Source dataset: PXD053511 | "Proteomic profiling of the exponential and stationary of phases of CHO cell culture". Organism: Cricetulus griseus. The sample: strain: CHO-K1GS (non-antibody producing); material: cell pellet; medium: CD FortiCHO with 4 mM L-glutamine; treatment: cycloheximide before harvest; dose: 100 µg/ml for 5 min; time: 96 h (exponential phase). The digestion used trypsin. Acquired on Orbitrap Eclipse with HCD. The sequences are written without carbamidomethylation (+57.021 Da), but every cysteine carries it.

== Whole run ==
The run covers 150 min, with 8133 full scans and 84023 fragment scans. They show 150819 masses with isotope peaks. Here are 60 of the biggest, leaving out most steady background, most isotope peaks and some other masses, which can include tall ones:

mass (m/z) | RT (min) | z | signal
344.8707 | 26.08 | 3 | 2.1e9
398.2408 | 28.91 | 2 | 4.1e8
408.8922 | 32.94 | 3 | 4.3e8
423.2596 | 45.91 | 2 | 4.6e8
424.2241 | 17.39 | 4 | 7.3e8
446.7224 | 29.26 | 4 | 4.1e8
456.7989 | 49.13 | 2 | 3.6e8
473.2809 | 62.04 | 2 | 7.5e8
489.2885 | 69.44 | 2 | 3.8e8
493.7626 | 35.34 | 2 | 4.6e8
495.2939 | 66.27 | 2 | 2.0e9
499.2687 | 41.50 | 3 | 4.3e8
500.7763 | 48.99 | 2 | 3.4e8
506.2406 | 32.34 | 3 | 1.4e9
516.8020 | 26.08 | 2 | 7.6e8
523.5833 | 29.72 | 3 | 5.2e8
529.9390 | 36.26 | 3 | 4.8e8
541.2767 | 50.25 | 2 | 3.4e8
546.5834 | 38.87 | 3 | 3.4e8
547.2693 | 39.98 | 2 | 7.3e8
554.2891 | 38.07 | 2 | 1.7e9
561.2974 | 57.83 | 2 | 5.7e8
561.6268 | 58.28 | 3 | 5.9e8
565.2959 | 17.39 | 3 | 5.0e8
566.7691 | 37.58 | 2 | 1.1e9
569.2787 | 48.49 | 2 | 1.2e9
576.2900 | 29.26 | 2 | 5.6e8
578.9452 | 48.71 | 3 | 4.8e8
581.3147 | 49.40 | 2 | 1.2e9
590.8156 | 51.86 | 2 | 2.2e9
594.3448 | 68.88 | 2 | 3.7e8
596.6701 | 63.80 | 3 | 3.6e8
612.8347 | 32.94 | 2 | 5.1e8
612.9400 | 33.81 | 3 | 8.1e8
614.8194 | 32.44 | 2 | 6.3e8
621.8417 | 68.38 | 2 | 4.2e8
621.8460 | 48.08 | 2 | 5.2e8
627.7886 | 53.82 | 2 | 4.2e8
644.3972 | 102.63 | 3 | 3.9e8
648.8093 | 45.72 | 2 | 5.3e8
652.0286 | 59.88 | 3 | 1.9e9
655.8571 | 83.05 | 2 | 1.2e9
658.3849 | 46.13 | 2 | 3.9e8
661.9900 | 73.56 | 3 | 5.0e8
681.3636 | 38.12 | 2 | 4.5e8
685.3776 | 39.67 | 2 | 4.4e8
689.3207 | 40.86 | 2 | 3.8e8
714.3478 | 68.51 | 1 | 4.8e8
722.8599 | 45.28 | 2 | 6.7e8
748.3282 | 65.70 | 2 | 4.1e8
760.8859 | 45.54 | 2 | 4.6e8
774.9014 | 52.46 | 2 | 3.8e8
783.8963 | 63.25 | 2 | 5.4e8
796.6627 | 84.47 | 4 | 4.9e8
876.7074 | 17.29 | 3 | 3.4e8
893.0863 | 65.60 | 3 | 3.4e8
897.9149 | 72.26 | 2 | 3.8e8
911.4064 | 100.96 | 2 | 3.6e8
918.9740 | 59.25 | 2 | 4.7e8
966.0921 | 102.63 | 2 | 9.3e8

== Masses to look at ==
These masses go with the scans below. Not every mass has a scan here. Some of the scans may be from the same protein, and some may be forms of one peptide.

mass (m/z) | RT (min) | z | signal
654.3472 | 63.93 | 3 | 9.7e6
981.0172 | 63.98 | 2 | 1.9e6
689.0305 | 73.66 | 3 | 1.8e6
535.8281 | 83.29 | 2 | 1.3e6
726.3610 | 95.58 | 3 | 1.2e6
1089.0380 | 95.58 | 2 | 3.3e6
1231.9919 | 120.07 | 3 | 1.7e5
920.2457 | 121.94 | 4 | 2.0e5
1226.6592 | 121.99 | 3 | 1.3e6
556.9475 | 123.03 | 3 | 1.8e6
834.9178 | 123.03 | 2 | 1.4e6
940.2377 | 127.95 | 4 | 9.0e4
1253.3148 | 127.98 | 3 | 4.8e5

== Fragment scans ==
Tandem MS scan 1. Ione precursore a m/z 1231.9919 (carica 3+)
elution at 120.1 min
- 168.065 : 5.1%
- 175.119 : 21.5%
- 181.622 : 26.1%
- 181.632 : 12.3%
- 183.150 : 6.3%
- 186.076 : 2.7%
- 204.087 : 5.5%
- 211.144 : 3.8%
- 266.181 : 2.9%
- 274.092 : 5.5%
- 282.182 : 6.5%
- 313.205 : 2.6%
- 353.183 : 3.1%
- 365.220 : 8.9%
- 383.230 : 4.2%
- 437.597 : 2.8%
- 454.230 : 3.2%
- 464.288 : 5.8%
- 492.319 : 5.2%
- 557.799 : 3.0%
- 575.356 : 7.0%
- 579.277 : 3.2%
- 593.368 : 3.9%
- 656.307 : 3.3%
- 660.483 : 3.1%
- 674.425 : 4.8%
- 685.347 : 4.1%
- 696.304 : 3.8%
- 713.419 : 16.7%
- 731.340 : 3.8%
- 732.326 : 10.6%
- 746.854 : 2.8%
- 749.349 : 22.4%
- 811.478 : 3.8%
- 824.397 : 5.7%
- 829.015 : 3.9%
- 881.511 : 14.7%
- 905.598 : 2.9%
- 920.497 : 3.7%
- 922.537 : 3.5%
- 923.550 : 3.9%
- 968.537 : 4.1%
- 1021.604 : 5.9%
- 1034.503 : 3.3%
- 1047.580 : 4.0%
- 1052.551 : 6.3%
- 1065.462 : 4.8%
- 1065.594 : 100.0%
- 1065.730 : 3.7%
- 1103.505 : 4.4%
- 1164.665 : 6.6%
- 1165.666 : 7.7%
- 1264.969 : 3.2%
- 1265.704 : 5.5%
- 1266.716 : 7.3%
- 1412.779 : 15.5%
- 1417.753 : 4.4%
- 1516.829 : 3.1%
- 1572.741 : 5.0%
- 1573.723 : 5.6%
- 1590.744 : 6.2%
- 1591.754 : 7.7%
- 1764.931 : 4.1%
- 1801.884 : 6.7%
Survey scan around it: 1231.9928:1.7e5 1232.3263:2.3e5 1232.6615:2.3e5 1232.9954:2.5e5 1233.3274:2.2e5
Assigned peaks: 713.419 y6, 881.511 y8, 968.537 y9, 1065.594 y10, 1164.665 y11, 1265.704 y12, 1412.779 y13, 749.349 b7, 1590.744 b15, 1047.580 y10-18, 685.347 b7-64, 731.340 b7-18, 732.326 b7-17, 1103.505 b11-18, 1572.741 b15-18, 1573.723 b15-17, 183.150 internal PL-28, 211.144 internal PL, 282.182 internal PLA, 353.183 internal PSPA, 383.230 internal PLAT, 454.230 internal PEVQ, 492.319 internal PLPLA, 579.277 internal PSPAPE, 593.368 internal PLPLAT, 656.307 internal PSTSPW, 1165.666 y11 iso1, 1266.716 y12 iso1, 1591.754 b15 iso1
Interpretation: TSSLM(+15.99)NVPSTSPWSVPLPLATVFTVPSPAPEVQLK (0.90)
From: Neuronal acetylcholine receptor subunit alpha-10 (H671_3g8573, A0A061IG84)

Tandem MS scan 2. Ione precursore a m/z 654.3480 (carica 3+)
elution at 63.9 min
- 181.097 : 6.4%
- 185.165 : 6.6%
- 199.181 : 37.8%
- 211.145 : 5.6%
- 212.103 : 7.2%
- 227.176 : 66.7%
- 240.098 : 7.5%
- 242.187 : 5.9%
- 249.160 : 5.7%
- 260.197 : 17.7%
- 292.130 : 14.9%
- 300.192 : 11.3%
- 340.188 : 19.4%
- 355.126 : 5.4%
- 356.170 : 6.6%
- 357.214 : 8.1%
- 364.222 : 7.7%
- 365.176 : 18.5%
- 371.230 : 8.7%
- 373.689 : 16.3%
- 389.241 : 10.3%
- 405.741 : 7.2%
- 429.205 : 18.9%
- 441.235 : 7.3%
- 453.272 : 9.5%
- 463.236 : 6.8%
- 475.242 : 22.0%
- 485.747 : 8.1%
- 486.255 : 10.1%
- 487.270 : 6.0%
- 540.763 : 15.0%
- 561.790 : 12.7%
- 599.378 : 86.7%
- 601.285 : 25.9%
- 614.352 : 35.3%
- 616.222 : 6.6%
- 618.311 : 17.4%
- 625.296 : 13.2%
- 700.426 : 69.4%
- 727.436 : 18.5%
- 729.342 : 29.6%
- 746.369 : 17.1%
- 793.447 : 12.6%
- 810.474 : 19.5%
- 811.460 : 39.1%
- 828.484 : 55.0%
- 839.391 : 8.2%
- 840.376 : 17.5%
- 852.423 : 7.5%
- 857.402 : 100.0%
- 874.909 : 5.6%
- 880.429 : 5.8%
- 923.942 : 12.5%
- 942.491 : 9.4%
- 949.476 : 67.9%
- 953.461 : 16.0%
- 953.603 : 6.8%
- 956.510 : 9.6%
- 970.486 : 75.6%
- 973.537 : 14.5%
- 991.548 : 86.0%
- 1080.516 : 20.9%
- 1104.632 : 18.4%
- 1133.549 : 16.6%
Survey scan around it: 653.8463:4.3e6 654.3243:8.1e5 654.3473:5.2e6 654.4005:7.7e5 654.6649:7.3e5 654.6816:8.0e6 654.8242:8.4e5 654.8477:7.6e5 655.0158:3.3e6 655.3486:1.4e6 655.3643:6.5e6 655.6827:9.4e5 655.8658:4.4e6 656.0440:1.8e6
Assigned peaks: 260.197 y2, 389.241 y3, 599.378 y5, 300.192 y5^2, 700.426 y6, 828.484 y7, 991.548 y8, 1104.632 y9, 242.187 b2, 357.214 b3, 486.255 b4, 601.285 b5, 729.342 b6, 365.176 b6^2, 857.402 b7, 429.205 b7^2, 970.486 b8, 485.747 b8^2, 1133.549 b9, 371.230 y3-18, 810.474 y7-18, 811.460 y7-17, 405.741 y7-18^2, 973.537 y8-18, 487.270 y8-18^2, 340.188 b3-17, 356.170 b6-18^2, 839.391 b7-18, 840.376 b7-17, 953.461 b8-17, 942.491 a8, 211.145 internal PL, 292.130 internal YQ, 441.235 internal TPLE, 453.272 internal PLEL
Interpretation: KLDEDQQLYQTPLELK (0.99)
From: Neuronal acetylcholine receptor subunit alpha-10 (H671_3g8573, A0A061IG84)

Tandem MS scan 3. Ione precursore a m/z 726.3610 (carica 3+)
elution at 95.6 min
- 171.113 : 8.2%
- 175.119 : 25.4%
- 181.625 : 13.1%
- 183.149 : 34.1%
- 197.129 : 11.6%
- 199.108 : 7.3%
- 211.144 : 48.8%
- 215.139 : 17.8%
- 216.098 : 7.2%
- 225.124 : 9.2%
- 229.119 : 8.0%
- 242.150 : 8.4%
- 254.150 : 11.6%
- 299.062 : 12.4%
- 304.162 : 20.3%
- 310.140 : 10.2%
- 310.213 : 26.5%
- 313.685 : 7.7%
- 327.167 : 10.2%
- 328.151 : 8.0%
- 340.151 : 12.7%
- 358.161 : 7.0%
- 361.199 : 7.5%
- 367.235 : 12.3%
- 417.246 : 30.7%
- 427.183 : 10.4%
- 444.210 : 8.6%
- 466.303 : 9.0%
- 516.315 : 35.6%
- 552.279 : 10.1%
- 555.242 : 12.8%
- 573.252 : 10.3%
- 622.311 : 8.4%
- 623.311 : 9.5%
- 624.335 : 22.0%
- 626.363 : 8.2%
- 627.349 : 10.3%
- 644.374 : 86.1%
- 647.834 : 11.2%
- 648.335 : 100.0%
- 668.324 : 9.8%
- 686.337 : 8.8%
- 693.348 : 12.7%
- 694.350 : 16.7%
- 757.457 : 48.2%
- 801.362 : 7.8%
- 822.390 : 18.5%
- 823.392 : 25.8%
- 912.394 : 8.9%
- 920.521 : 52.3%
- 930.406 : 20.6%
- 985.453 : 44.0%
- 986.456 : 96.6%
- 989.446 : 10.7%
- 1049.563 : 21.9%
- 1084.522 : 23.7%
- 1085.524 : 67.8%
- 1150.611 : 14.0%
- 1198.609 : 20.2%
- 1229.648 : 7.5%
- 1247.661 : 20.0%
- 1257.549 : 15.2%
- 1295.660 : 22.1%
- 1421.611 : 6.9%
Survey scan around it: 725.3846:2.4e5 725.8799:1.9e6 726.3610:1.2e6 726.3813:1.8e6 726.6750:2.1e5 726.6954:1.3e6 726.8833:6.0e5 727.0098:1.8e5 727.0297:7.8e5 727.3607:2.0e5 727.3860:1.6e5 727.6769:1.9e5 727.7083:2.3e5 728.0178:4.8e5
Assigned peaks: 175.119 y1, 304.162 y2, 417.246 y3, 516.315 y4, 644.374 y5, 757.457 y6, 920.521 y7, 1049.563 y8, 1150.611 y9, 1247.661 y10, 624.335 y10^2, 358.161 b3, 573.252 b5, 686.337 b6, 801.362 b7, 930.406 b8, 1257.549 b11, 626.363 y5-18, 627.349 y5-17, 313.685 y5-18^2, 1229.648 y10-18, 225.124 b2-18, 340.151 b3-18, 427.183 b4-18, 555.242 b5-18, 668.324 b6-18, 912.394 b8-18, 215.139 a2, 171.113 internal PT-28, 199.108 internal PT, 216.098 internal SQ, 229.119 internal LD, 242.150 internal QL, 310.140 internal EPT-18, 328.151 internal EPT, 444.210 internal LDSQ
Interpretation: ELDSQLDEPTEYIQVLER (0.99)
From: Neuronal acetylcholine receptor subunit alpha-10 (H671_3g8573, A0A061IG84)
Further peaks fit a co-eluting peptide: GVPLVYEAFNWR (2+, m/z 725.88): 254.150 b3, 361.199 y2, 367.235 b4, 466.303 b5, 622.311 y4, 693.348 y5, 822.390 y6, 985.453 y7, 1084.522 y8

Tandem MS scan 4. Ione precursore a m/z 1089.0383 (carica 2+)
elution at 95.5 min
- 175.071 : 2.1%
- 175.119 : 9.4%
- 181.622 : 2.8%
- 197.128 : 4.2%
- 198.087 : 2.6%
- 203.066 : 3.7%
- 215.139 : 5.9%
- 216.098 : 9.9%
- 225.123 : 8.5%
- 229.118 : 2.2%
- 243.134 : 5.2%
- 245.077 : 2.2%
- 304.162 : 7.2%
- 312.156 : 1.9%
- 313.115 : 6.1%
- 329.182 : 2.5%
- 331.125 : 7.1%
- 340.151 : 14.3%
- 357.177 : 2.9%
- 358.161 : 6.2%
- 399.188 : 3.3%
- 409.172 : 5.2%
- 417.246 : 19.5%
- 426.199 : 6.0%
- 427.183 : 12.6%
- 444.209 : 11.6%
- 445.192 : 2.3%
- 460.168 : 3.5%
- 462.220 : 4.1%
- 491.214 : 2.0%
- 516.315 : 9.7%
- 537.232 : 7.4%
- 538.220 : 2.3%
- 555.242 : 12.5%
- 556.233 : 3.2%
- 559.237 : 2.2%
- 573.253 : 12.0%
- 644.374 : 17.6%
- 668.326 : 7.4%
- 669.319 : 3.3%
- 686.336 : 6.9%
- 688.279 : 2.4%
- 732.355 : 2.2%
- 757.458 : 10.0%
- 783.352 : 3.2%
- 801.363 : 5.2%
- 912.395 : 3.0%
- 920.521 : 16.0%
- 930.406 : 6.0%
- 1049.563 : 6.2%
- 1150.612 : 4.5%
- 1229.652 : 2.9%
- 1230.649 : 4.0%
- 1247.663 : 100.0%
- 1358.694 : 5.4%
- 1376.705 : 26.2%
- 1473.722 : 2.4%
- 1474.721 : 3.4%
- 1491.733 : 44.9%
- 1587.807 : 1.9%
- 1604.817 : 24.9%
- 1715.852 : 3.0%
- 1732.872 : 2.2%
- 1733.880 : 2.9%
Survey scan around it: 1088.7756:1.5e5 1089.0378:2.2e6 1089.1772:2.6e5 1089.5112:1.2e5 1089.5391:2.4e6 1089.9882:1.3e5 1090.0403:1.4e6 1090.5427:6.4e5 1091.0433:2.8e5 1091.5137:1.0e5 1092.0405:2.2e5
Same neutral mass as scan 3, at another charge and at about the same time. The peaks in common include that scan's y3, y4, y5, y6, y7, y8, y9 and y10.
Assigned peaks: 175.119 y1, 304.162 y2, 417.246 y3, 516.315 y4, 644.374 y5, 757.458 y6, 920.521 y7, 1049.563 y8, 1150.612 y9, 1247.663 y10, 1376.705 y11, 1491.733 y12, 1604.817 y13, 1732.872 y14, 243.134 b2, 358.161 b3, 445.192 b4, 573.253 b5, 686.336 b6, 801.363 b7, 930.406 b8, 1229.652 y10-18, 1358.694 y11-18, 1473.722 y12-18, 1715.852 y14-17, 225.123 b2-18, 340.151 b3-18, 427.183 b4-18, 555.242 b5-18, 668.326 b6-18, 783.352 b7-18, 912.395 b8-18, 215.139 a2, 175.071 internal DS-28, 198.087 internal SQ-18, 203.066 internal DS, 216.098 internal SQ, 229.118 internal LD, 245.077 internal DE, 313.115 internal DSQ-18, 329.182 internal SQL, 331.125 internal DSQ, 357.177 internal QLD, 444.209 internal LDSQ, 491.214 internal PTEY, 732.355 internal PTEYIQ, 1230.649 y10-18 iso1, 1474.721 y12-18 iso1, 1733.880 y14 iso1
Interpretation: ELDSQLDEPTEYIQVLER (0.99)
From: Neuronal acetylcholine receptor subunit alpha-10 (H671_3g8573, A0A061IG84)

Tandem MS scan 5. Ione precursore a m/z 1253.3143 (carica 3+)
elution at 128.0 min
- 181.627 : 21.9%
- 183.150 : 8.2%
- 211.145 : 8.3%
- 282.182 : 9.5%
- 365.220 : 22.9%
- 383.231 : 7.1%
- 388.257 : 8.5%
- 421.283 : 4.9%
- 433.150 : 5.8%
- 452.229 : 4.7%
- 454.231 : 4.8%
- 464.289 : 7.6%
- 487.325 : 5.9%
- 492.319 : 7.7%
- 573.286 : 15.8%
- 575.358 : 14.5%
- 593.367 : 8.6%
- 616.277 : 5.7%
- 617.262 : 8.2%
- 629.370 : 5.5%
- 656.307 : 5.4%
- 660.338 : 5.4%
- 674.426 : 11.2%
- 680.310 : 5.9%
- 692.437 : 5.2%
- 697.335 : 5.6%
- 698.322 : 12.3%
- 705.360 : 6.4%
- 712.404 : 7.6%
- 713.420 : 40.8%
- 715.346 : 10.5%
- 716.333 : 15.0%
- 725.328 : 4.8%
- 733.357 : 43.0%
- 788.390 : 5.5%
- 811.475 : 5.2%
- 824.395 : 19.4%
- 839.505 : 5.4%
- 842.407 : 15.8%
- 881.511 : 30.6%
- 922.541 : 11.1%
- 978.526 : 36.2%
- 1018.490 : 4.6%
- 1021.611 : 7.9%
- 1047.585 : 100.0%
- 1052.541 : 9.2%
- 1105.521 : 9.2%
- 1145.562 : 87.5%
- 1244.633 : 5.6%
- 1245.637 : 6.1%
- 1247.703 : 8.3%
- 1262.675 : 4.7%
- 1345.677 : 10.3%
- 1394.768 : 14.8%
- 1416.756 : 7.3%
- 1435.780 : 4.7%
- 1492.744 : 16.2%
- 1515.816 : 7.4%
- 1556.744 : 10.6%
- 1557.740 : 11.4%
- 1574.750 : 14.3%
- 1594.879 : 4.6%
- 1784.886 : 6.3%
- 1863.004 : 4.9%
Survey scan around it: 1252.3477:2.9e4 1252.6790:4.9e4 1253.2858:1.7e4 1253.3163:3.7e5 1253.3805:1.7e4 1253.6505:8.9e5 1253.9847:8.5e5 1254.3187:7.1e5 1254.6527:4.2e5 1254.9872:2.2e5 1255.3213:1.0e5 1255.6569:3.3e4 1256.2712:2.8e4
Assigned peaks: 388.257 y3, 487.325 y4, 713.420 y6, 881.511 y8, 1145.562 y10, 573.286 y10^2, 1244.633 y11, 1345.677 y12, 1492.744 y13, 733.357 b7, 1018.490 b10, 1105.521 b11, 1574.750 b15, 1784.886 b17, 1047.585 y10-98, 1247.703 y12-98, 1394.768 y13-98, 1594.879 y15-98, 978.526 y18-18^2, 616.277 b6-18, 617.262 b6-17, 715.346 b7-18, 716.333 b7-17, 1556.744 b15-18, 1557.740 b15-17, 705.360 a7, 183.150 internal PL-28, 211.145 internal PL, 282.182 internal PLA, 383.231 internal PLAT, 421.283 internal PLPL, 433.150 internal PS(+79.97)PA, 454.231 internal PEVQ, 492.319 internal PLPLA, 593.367 internal PLPLAT, 629.370 internal PLATVF, 656.307 internal PSTSPW, 1245.637 y11 iso1
Interpretation: TSSLMNVPSTSPWSVPLPLATVFTVPS(+79.97)PAPEVQLK (0.90)
From: Neuronal acetylcholine receptor subunit alpha-10 (H671_3g8573, A0A061IG84)

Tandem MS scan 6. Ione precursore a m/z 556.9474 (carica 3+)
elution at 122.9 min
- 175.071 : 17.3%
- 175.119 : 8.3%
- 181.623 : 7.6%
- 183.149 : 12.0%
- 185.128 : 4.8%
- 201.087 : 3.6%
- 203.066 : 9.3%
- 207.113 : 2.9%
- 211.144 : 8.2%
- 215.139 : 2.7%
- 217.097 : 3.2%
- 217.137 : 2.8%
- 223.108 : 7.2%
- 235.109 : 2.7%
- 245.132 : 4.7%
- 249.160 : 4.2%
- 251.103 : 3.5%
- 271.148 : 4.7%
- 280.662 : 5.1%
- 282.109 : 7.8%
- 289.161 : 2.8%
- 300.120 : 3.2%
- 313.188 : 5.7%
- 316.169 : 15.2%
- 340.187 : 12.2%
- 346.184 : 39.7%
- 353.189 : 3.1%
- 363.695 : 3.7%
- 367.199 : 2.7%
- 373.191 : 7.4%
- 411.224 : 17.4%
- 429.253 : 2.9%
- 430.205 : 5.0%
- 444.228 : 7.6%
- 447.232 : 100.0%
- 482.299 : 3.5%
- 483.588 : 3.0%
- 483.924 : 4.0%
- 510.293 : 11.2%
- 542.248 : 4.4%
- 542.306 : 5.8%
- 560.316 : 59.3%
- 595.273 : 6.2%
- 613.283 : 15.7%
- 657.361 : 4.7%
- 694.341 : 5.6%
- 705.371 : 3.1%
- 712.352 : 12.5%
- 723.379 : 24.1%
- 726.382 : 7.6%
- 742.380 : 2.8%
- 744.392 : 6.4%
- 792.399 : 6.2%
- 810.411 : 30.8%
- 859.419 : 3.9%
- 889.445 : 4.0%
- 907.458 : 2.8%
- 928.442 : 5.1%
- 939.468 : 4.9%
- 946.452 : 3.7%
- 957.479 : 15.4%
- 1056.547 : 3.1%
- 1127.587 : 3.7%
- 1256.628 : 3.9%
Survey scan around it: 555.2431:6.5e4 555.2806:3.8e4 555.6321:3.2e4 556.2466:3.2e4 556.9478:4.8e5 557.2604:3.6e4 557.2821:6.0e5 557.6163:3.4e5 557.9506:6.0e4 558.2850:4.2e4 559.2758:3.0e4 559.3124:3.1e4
Assigned peaks: 175.119 y1, 289.161 y2, 346.184 y3, 447.232 y4, 560.316 y5, 280.662 y5^2, 723.379 y6, 810.411 y7, 957.479 y8, 1056.547 y9, 1127.587 y10, 1256.628 y11, 203.066 b2, 300.120 b3, 542.248 b5, 613.283 b6, 712.352 b7, 859.419 b8, 946.452 b9, 430.205 y4-17, 542.306 y5-18, 705.371 y6-18, 353.189 y6-18^2, 792.399 y7-18, 939.468 y8-18, 282.109 b3-18, 595.273 b6-18, 694.341 b7-18, 928.442 b9-18, 175.071 a2, 183.149 internal PI-28, 201.087 internal EA, 207.113 internal FS-28, 211.144 internal PI, 215.139 internal LT, 217.097 internal FS-18, 223.108 internal SY-28, 235.109 internal FS, 251.103 internal SY, 340.187 internal PIE, 411.224 internal PIEA, 510.293 internal PIEAV, 657.361 internal PIEAVF
Interpretation: DSPIEAVFSYLTGNR (0.99)
From: Neuronal acetylcholine receptor subunit alpha-10 (H671_3g8573, A0A061IG84)

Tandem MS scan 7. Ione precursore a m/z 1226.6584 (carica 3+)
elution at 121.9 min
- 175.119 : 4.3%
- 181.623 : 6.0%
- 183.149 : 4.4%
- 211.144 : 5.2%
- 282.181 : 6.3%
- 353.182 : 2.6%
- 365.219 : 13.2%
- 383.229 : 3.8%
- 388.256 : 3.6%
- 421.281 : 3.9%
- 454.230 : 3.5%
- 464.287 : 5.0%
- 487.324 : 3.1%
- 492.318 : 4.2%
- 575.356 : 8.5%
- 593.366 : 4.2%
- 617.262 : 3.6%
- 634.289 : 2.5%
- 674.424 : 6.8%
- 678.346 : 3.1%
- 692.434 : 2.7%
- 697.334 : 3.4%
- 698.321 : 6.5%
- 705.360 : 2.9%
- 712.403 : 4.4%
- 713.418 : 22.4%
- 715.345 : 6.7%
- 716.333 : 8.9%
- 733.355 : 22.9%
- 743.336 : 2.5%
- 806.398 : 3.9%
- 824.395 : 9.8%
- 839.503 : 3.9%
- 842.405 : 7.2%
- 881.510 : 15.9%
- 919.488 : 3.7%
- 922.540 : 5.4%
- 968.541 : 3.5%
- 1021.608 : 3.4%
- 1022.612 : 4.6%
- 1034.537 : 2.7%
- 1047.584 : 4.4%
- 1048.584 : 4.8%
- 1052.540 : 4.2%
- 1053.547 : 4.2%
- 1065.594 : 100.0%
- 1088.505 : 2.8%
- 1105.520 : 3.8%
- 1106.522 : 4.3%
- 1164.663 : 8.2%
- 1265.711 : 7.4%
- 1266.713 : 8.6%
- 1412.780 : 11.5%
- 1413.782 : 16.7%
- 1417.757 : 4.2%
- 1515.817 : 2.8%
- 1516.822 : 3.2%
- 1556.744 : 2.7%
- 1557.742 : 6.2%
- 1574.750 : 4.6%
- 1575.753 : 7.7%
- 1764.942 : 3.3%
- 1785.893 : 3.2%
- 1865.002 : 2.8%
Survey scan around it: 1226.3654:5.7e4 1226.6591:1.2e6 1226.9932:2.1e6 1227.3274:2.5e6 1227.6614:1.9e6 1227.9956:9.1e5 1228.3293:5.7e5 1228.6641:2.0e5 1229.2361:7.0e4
Relative to scan 1, this peptide measures about 16.00 Da lighter. Recurring here: that scan's y6, y8, y9, y10, y11, y12 and y13. Shifted by that mass: scan 1's b7 to 733.355, b15 to 1574.750.
Assigned peaks: 388.256 y3, 487.324 y4, 713.418 y6, 881.510 y8, 968.541 y9, 1065.594 y10, 1164.663 y11, 1265.711 y12, 1412.780 y13, 634.289 b6, 733.355 b7, 1105.520 b11, 1574.750 b15, 1047.584 y10-18, 617.262 b6-17, 715.345 b7-18, 716.333 b7-17, 1556.744 b15-18, 705.360 a7, 183.149 internal PL-28, 211.144 internal PL, 282.181 internal PLA, 353.182 internal PSPA, 383.229 internal PLAT, 421.281 internal PLPL, 454.230 internal PEVQ, 492.318 internal PLPLA, 593.366 internal PLPLAT, 1048.584 y10-18 iso1, 1106.522 b11 iso1, 1266.713 y12 iso1, 1413.782 y13 iso1, 1575.753 b15 iso1
Interpretation: TSSLMNVPSTSPWSVPLPLATVFTVPSPAPEVQLK (0.90)
From: Neuronal acetylcholine receptor subunit alpha-10 (H671_3g8573, A0A061IG84)

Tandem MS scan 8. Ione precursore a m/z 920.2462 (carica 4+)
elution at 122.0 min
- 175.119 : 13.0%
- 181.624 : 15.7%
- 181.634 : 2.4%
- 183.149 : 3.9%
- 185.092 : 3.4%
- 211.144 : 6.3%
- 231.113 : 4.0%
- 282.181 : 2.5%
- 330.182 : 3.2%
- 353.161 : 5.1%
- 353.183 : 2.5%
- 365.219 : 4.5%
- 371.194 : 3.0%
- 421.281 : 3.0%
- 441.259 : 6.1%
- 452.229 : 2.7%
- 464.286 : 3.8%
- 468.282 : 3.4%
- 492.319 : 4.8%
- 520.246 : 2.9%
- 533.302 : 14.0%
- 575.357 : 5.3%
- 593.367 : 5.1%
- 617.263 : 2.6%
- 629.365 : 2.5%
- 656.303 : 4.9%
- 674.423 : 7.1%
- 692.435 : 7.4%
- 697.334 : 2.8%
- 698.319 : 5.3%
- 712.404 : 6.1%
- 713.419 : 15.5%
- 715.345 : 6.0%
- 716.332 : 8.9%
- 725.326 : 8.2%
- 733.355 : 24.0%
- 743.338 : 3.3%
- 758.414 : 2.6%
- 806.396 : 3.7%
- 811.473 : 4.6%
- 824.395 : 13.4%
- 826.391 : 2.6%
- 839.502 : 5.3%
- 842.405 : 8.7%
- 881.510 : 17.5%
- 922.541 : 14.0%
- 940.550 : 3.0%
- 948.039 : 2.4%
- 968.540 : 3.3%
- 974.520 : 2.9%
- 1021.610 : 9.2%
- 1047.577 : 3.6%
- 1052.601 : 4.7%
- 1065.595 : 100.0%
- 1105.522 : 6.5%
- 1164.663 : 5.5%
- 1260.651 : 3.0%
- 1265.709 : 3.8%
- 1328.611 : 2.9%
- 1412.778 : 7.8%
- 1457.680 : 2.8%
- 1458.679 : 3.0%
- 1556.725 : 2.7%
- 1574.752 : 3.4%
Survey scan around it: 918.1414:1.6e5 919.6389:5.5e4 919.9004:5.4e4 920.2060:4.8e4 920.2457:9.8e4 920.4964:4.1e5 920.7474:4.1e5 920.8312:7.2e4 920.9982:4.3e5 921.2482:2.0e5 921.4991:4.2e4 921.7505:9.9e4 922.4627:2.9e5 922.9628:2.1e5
Same neutral mass as scan 7, at another charge and at about the same time. Shared peaks include scan 7's b15, y6, y8, y9, y10, y11, y12 and y13.
Assigned peaks: 713.419 y6, 881.510 y8, 441.259 y8^2, 968.540 y9, 1065.595 y10, 533.302 y10^2, 1164.663 y11, 1265.709 y12, 1412.778 y13, 1052.601 y20^2, 520.246 b5, 733.355 b7, 1105.522 b11, 1574.752 b15, 1047.577 y10-18, 371.194 b4-18, 617.263 b6-17, 715.345 b7-18, 716.332 b7-17, 1457.680 b14-18, 183.149 internal PL-28, 185.092 internal PS, 211.144 internal PL, 282.181 internal PLA, 353.183 internal PSPA, 421.281 internal PLPL, 492.319 internal PLPLA, 593.367 internal PLPLAT, 629.365 internal PLATVF, 656.303 internal PSTSPW, 1458.679 b14-18 iso1
Interpretation: TSSLMNVPSTSPWSVPLPLATVFTVPSPAPEVQLK (0.90)
From: Neuronal acetylcholine receptor subunit alpha-10 (H671_3g8573, A0A061IG84)

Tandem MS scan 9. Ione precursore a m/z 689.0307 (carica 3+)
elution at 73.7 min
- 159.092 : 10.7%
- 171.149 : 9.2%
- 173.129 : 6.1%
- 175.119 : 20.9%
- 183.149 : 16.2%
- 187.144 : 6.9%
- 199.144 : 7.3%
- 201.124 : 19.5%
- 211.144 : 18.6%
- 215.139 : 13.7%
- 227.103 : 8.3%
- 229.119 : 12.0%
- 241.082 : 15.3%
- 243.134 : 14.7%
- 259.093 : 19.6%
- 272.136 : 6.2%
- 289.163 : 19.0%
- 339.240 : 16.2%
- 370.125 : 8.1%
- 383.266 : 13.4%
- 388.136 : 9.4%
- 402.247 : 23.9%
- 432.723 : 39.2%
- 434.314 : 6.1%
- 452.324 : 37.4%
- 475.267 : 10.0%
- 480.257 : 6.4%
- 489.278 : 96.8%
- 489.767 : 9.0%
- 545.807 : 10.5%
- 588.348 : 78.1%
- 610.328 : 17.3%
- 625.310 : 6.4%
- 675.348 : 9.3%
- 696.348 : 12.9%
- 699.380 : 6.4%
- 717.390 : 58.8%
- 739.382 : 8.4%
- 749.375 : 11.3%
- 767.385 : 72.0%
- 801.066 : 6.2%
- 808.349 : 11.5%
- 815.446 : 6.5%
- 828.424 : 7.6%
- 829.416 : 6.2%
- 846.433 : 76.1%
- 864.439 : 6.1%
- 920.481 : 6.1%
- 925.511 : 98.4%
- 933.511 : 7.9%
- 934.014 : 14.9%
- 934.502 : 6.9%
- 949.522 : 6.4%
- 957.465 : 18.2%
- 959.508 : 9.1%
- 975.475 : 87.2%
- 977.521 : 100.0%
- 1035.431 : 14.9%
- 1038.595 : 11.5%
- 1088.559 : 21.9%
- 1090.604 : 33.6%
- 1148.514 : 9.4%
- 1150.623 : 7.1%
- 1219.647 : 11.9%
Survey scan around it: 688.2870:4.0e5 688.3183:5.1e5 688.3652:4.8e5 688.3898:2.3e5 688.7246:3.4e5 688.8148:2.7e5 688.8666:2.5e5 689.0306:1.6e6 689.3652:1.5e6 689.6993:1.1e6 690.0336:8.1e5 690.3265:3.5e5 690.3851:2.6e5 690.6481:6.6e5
Assigned peaks: 175.119 y1, 289.163 y2, 402.247 y3, 489.278 y4, 588.348 y5, 717.390 y6, 846.433 y7, 975.475 y8, 1088.559 y9, 625.310 b5, 696.348 b6, 767.385 b7, 864.439 b8, 432.723 b8^2, 977.521 b9, 1090.604 b10, 545.807 b10^2, 1219.647 b11, 610.328 b11^2, 272.136 y2-17, 699.380 y6-18, 828.424 y7-18, 957.465 y8-18, 749.375 b7-18, 959.508 b9-18, 480.257 b9-18^2, 949.522 a9, 173.129 internal LS-28, 183.149 internal PL-28, 201.124 internal LS, 211.144 internal PL, 215.139 internal IE-28, 229.119 internal EV, 241.082 internal EE-18, 243.134 internal IE, 259.093 internal EE, 370.125 internal EEE-18, 388.136 internal EEE, 159.092 immonium W
Interpretation: WLSHTAAPLIEEEVSLNR (0.99)
From: Neuronal acetylcholine receptor subunit alpha-10 (H671_3g8573, A0A061IG84)

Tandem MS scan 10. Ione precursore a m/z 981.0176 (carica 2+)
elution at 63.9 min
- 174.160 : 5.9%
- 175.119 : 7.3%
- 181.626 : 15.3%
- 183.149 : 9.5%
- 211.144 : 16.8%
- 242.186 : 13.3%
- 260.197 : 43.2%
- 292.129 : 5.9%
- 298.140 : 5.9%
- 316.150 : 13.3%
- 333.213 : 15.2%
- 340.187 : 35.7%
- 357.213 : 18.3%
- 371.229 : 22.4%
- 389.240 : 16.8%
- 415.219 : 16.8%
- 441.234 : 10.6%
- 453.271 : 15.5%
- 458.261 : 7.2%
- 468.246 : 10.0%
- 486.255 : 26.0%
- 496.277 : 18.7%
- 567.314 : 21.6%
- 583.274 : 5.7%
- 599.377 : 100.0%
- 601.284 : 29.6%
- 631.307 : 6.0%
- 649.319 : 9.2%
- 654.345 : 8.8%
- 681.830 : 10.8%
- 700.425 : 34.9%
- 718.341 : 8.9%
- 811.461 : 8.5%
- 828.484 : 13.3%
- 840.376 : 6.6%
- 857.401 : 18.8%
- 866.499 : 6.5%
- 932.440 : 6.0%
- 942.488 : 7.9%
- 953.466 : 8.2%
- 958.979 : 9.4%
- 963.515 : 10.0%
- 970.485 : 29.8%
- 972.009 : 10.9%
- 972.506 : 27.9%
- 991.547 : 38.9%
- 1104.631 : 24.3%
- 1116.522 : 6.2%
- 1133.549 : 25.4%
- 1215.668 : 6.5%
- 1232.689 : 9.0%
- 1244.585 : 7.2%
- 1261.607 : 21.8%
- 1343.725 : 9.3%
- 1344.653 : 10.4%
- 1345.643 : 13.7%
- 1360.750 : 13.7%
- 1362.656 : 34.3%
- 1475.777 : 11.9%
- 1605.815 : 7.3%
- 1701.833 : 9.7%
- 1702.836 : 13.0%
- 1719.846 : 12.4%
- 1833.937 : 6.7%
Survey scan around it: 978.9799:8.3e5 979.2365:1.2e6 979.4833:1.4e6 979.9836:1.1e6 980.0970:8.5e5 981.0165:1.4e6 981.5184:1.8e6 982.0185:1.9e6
Same neutral mass as scan 2, in a different charge state and at about the same time. Recurring here: that scan's b9, y2, y3, y5, y6, y7, y8 and y9.
Assigned peaks: 260.197 y2, 389.240 y3, 599.377 y5, 700.425 y6, 828.484 y7, 991.547 y8, 496.277 y8^2, 1104.631 y9, 1232.689 y10, 1360.750 y11, 1475.777 y12, 1719.846 y14, 242.186 b2, 357.213 b3, 486.255 b4, 601.284 b5, 857.401 b7, 970.485 b8, 1133.549 b9, 1261.607 b10, 631.307 b10^2, 1362.656 b11, 681.830 b11^2, 1701.833 b14, 371.229 y3-18, 811.461 y7-17, 1215.668 y10-17, 1343.725 y11-17, 340.187 b3-17, 468.246 b4-18, 583.274 b5-18, 840.376 b7-17, 953.466 b8-17, 1116.522 b9-17, 1244.585 b10-17, 1344.653 b11-18, 458.261 a4, 942.488 a8, 972.009 parent-18^2, 972.506 parent-17^2, 183.149 internal PL-28, 211.144 internal PL, 292.129 internal YQ, 441.234 internal TPLE, 453.271 internal PLEL, 1702.836 b14 iso1
Interpretation: KLDEDQQLYQTPLELK (0.99)
From: Neuronal acetylcholine receptor subunit alpha-10 (H671_3g8573, A0A061IG84)

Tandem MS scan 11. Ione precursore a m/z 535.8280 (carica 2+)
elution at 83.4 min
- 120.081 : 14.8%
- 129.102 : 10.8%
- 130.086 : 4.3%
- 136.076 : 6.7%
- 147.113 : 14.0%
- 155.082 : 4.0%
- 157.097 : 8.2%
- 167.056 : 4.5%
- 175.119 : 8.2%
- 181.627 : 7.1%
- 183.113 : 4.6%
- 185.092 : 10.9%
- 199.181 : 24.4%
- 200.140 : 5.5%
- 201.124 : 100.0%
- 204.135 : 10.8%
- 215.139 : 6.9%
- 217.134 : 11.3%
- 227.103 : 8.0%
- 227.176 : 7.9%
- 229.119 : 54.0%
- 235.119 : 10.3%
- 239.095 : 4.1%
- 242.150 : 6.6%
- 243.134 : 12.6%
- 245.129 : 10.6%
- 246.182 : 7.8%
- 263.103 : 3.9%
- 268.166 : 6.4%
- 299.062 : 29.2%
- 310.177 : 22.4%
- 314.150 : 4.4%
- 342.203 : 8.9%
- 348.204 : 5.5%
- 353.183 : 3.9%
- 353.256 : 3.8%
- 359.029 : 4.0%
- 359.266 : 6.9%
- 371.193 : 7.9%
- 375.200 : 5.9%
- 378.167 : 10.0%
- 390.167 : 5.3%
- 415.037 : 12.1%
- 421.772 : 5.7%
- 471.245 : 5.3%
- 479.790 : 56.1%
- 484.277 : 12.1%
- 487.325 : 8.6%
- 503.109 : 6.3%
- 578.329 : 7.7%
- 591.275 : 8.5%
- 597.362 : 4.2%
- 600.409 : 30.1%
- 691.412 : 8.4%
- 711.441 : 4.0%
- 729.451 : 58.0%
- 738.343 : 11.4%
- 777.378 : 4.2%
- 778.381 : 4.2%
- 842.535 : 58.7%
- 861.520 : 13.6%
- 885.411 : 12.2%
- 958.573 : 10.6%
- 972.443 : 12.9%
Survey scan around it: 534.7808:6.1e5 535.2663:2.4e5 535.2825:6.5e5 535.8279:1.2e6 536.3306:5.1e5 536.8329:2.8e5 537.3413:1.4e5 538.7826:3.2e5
Assigned peaks: 147.113 y1, 246.182 y2, 359.266 y3, 487.325 y4, 600.409 y5, 729.451 y6, 842.535 y7, 421.772 y7^2, 229.119 b2, 342.203 b3, 471.245 b4, 129.102 y1-18, 130.086 y1-17, 711.441 y6-18, 201.124 a2, 199.181 internal LL-28, 215.139 internal LE-28, 227.176 internal LL, 242.150 internal IQ, 243.134 internal LE, 353.183 internal EIQ-18, 371.193 internal EIQ, 484.277 internal LEIQ
Interpretation: DLLEIQIVK (0.99)
From: Neuronal acetylcholine receptor subunit alpha-10 (H671_3g8573, A0A061IG84)

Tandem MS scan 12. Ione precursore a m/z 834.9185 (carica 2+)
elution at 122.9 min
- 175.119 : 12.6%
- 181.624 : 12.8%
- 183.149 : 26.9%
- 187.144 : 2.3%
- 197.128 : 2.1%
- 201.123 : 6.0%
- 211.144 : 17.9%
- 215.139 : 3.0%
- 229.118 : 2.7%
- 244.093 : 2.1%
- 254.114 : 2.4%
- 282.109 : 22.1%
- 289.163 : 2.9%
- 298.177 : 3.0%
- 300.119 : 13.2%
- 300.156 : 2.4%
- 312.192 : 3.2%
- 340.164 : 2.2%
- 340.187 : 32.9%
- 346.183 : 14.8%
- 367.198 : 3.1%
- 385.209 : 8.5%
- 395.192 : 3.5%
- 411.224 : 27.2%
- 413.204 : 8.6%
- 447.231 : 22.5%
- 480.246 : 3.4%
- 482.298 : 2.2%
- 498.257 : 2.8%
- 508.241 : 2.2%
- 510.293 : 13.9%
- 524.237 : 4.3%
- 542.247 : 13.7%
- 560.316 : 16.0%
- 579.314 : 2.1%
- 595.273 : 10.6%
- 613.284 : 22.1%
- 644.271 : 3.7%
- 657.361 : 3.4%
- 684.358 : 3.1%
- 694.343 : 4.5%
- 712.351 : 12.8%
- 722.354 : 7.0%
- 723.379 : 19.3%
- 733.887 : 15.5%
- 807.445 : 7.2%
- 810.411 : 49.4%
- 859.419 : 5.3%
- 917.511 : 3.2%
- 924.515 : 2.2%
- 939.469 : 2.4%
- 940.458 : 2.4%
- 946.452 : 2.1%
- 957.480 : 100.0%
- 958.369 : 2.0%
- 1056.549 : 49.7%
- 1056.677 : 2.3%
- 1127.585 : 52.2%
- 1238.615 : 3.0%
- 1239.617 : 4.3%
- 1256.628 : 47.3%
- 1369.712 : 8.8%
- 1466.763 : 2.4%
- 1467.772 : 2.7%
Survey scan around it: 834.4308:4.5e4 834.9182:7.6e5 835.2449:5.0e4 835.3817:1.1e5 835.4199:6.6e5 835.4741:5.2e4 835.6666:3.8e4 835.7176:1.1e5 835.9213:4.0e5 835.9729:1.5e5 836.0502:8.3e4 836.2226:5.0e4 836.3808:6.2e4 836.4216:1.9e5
The same neutral mass as scan 6, at another charge and at about the same time. The peaks in common include that scan's y4, y5, y6, y7, y8, y9, y10 and y11.
Assigned peaks: 175.119 y1, 289.163 y2, 346.183 y3, 447.231 y4, 560.316 y5, 723.379 y6, 810.411 y7, 957.480 y8, 1056.549 y9, 1127.585 y10, 1256.628 y11, 1369.712 y12, 1466.763 y13, 733.887 y13^2, 300.119 b3, 413.204 b4, 542.247 b5, 613.284 b6, 712.351 b7, 859.419 b8, 946.452 b9, 939.469 y8-18, 940.458 y8-17, 1238.615 y11-18, 282.109 b3-18, 395.192 b4-18, 524.237 b5-18, 595.273 b6-18, 694.343 b7-18, 385.209 a4, 684.358 a7, 183.149 internal PI-28, 187.144 internal LT-28, 197.128 internal LT-18, 211.144 internal PI, 215.139 internal LT, 298.177 internal SPI, 300.156 internal EAV, 340.187 internal PIE, 411.224 internal PIEA, 510.293 internal PIEAV, 657.361 internal PIEAVF, 1239.617 y11-18 iso1, 1467.772 y13 iso1
Interpretation: DSPIEAVFSYLTGNR (0.99)
From: Neuronal acetylcholine receptor subunit alpha-10 (H671_3g8573, A0A061IG84)

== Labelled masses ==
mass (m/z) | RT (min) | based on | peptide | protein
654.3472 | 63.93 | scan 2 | KLDEDQQLYQTPLELK | Neuronal acetylcholine receptor subunit alpha-10 (A0A061IG84)
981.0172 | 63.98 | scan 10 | KLDEDQQLYQTPLELK | Neuronal acetylcholine receptor subunit alpha-10 (A0A061IG84)
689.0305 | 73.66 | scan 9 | WLSHTAAPLIEEEVSLNR | Neuronal acetylcholine receptor subunit alpha-10 (A0A061IG84)
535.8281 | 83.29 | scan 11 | DLLEIQIVK | Neuronal acetylcholine receptor subunit alpha-10 (A0A061IG84)
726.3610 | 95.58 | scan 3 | ELDSQLDEPTEYIQVLER | Neuronal acetylcholine receptor subunit alpha-10 (A0A061IG84)
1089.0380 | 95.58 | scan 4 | ELDSQLDEPTEYIQVLER | Neuronal acetylcholine receptor subunit alpha-10 (A0A061IG84)
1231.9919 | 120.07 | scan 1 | TSSLM(+15.99)NVPSTSPWSVPLPLATVFTVPSPAPEVQLK | Neuronal acetylcholine receptor subunit alpha-10 (A0A061IG84)
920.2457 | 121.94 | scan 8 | TSSLMNVPSTSPWSVPLPLATVFTVPSPAPEVQLK | Neuronal acetylcholine receptor subunit alpha-10 (A0A061IG84)
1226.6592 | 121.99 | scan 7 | TSSLMNVPSTSPWSVPLPLATVFTVPSPAPEVQLK | Neuronal acetylcholine receptor subunit alpha-10 (A0A061IG84)
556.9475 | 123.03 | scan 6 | DSPIEAVFSYLTGNR | Neuronal acetylcholine receptor subunit alpha-10 (A0A061IG84)
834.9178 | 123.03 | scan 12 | DSPIEAVFSYLTGNR | Neuronal acetylcholine receptor subunit alpha-10 (A0A061IG84)
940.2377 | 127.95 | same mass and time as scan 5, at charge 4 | TSSLMNVPSTSPWSVPLPLATVFTVPS(+79.97)PAPEVQLK | Neuronal acetylcholine receptor subunit alpha-10 (A0A061IG84)
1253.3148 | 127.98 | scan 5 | TSSLMNVPSTSPWSVPLPLATVFTVPS(+79.97)PAPEVQLK | Neuronal acetylcholine receptor subunit alpha-10 (A0A061IG84)

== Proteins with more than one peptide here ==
- Scans 1, 2, 3, 4, 5, 6, 7, 8, 9, 10, 11 and 12: 6 peptides of Neuronal acetylcholine receptor subunit alpha-10 (H671_3g8573, A0A061IG84). These scans cover residues 1017-1051, 1151-1166, 1203-1211, 1229-1246, 1253-1270 and 1272-1286 of its 2236 residues.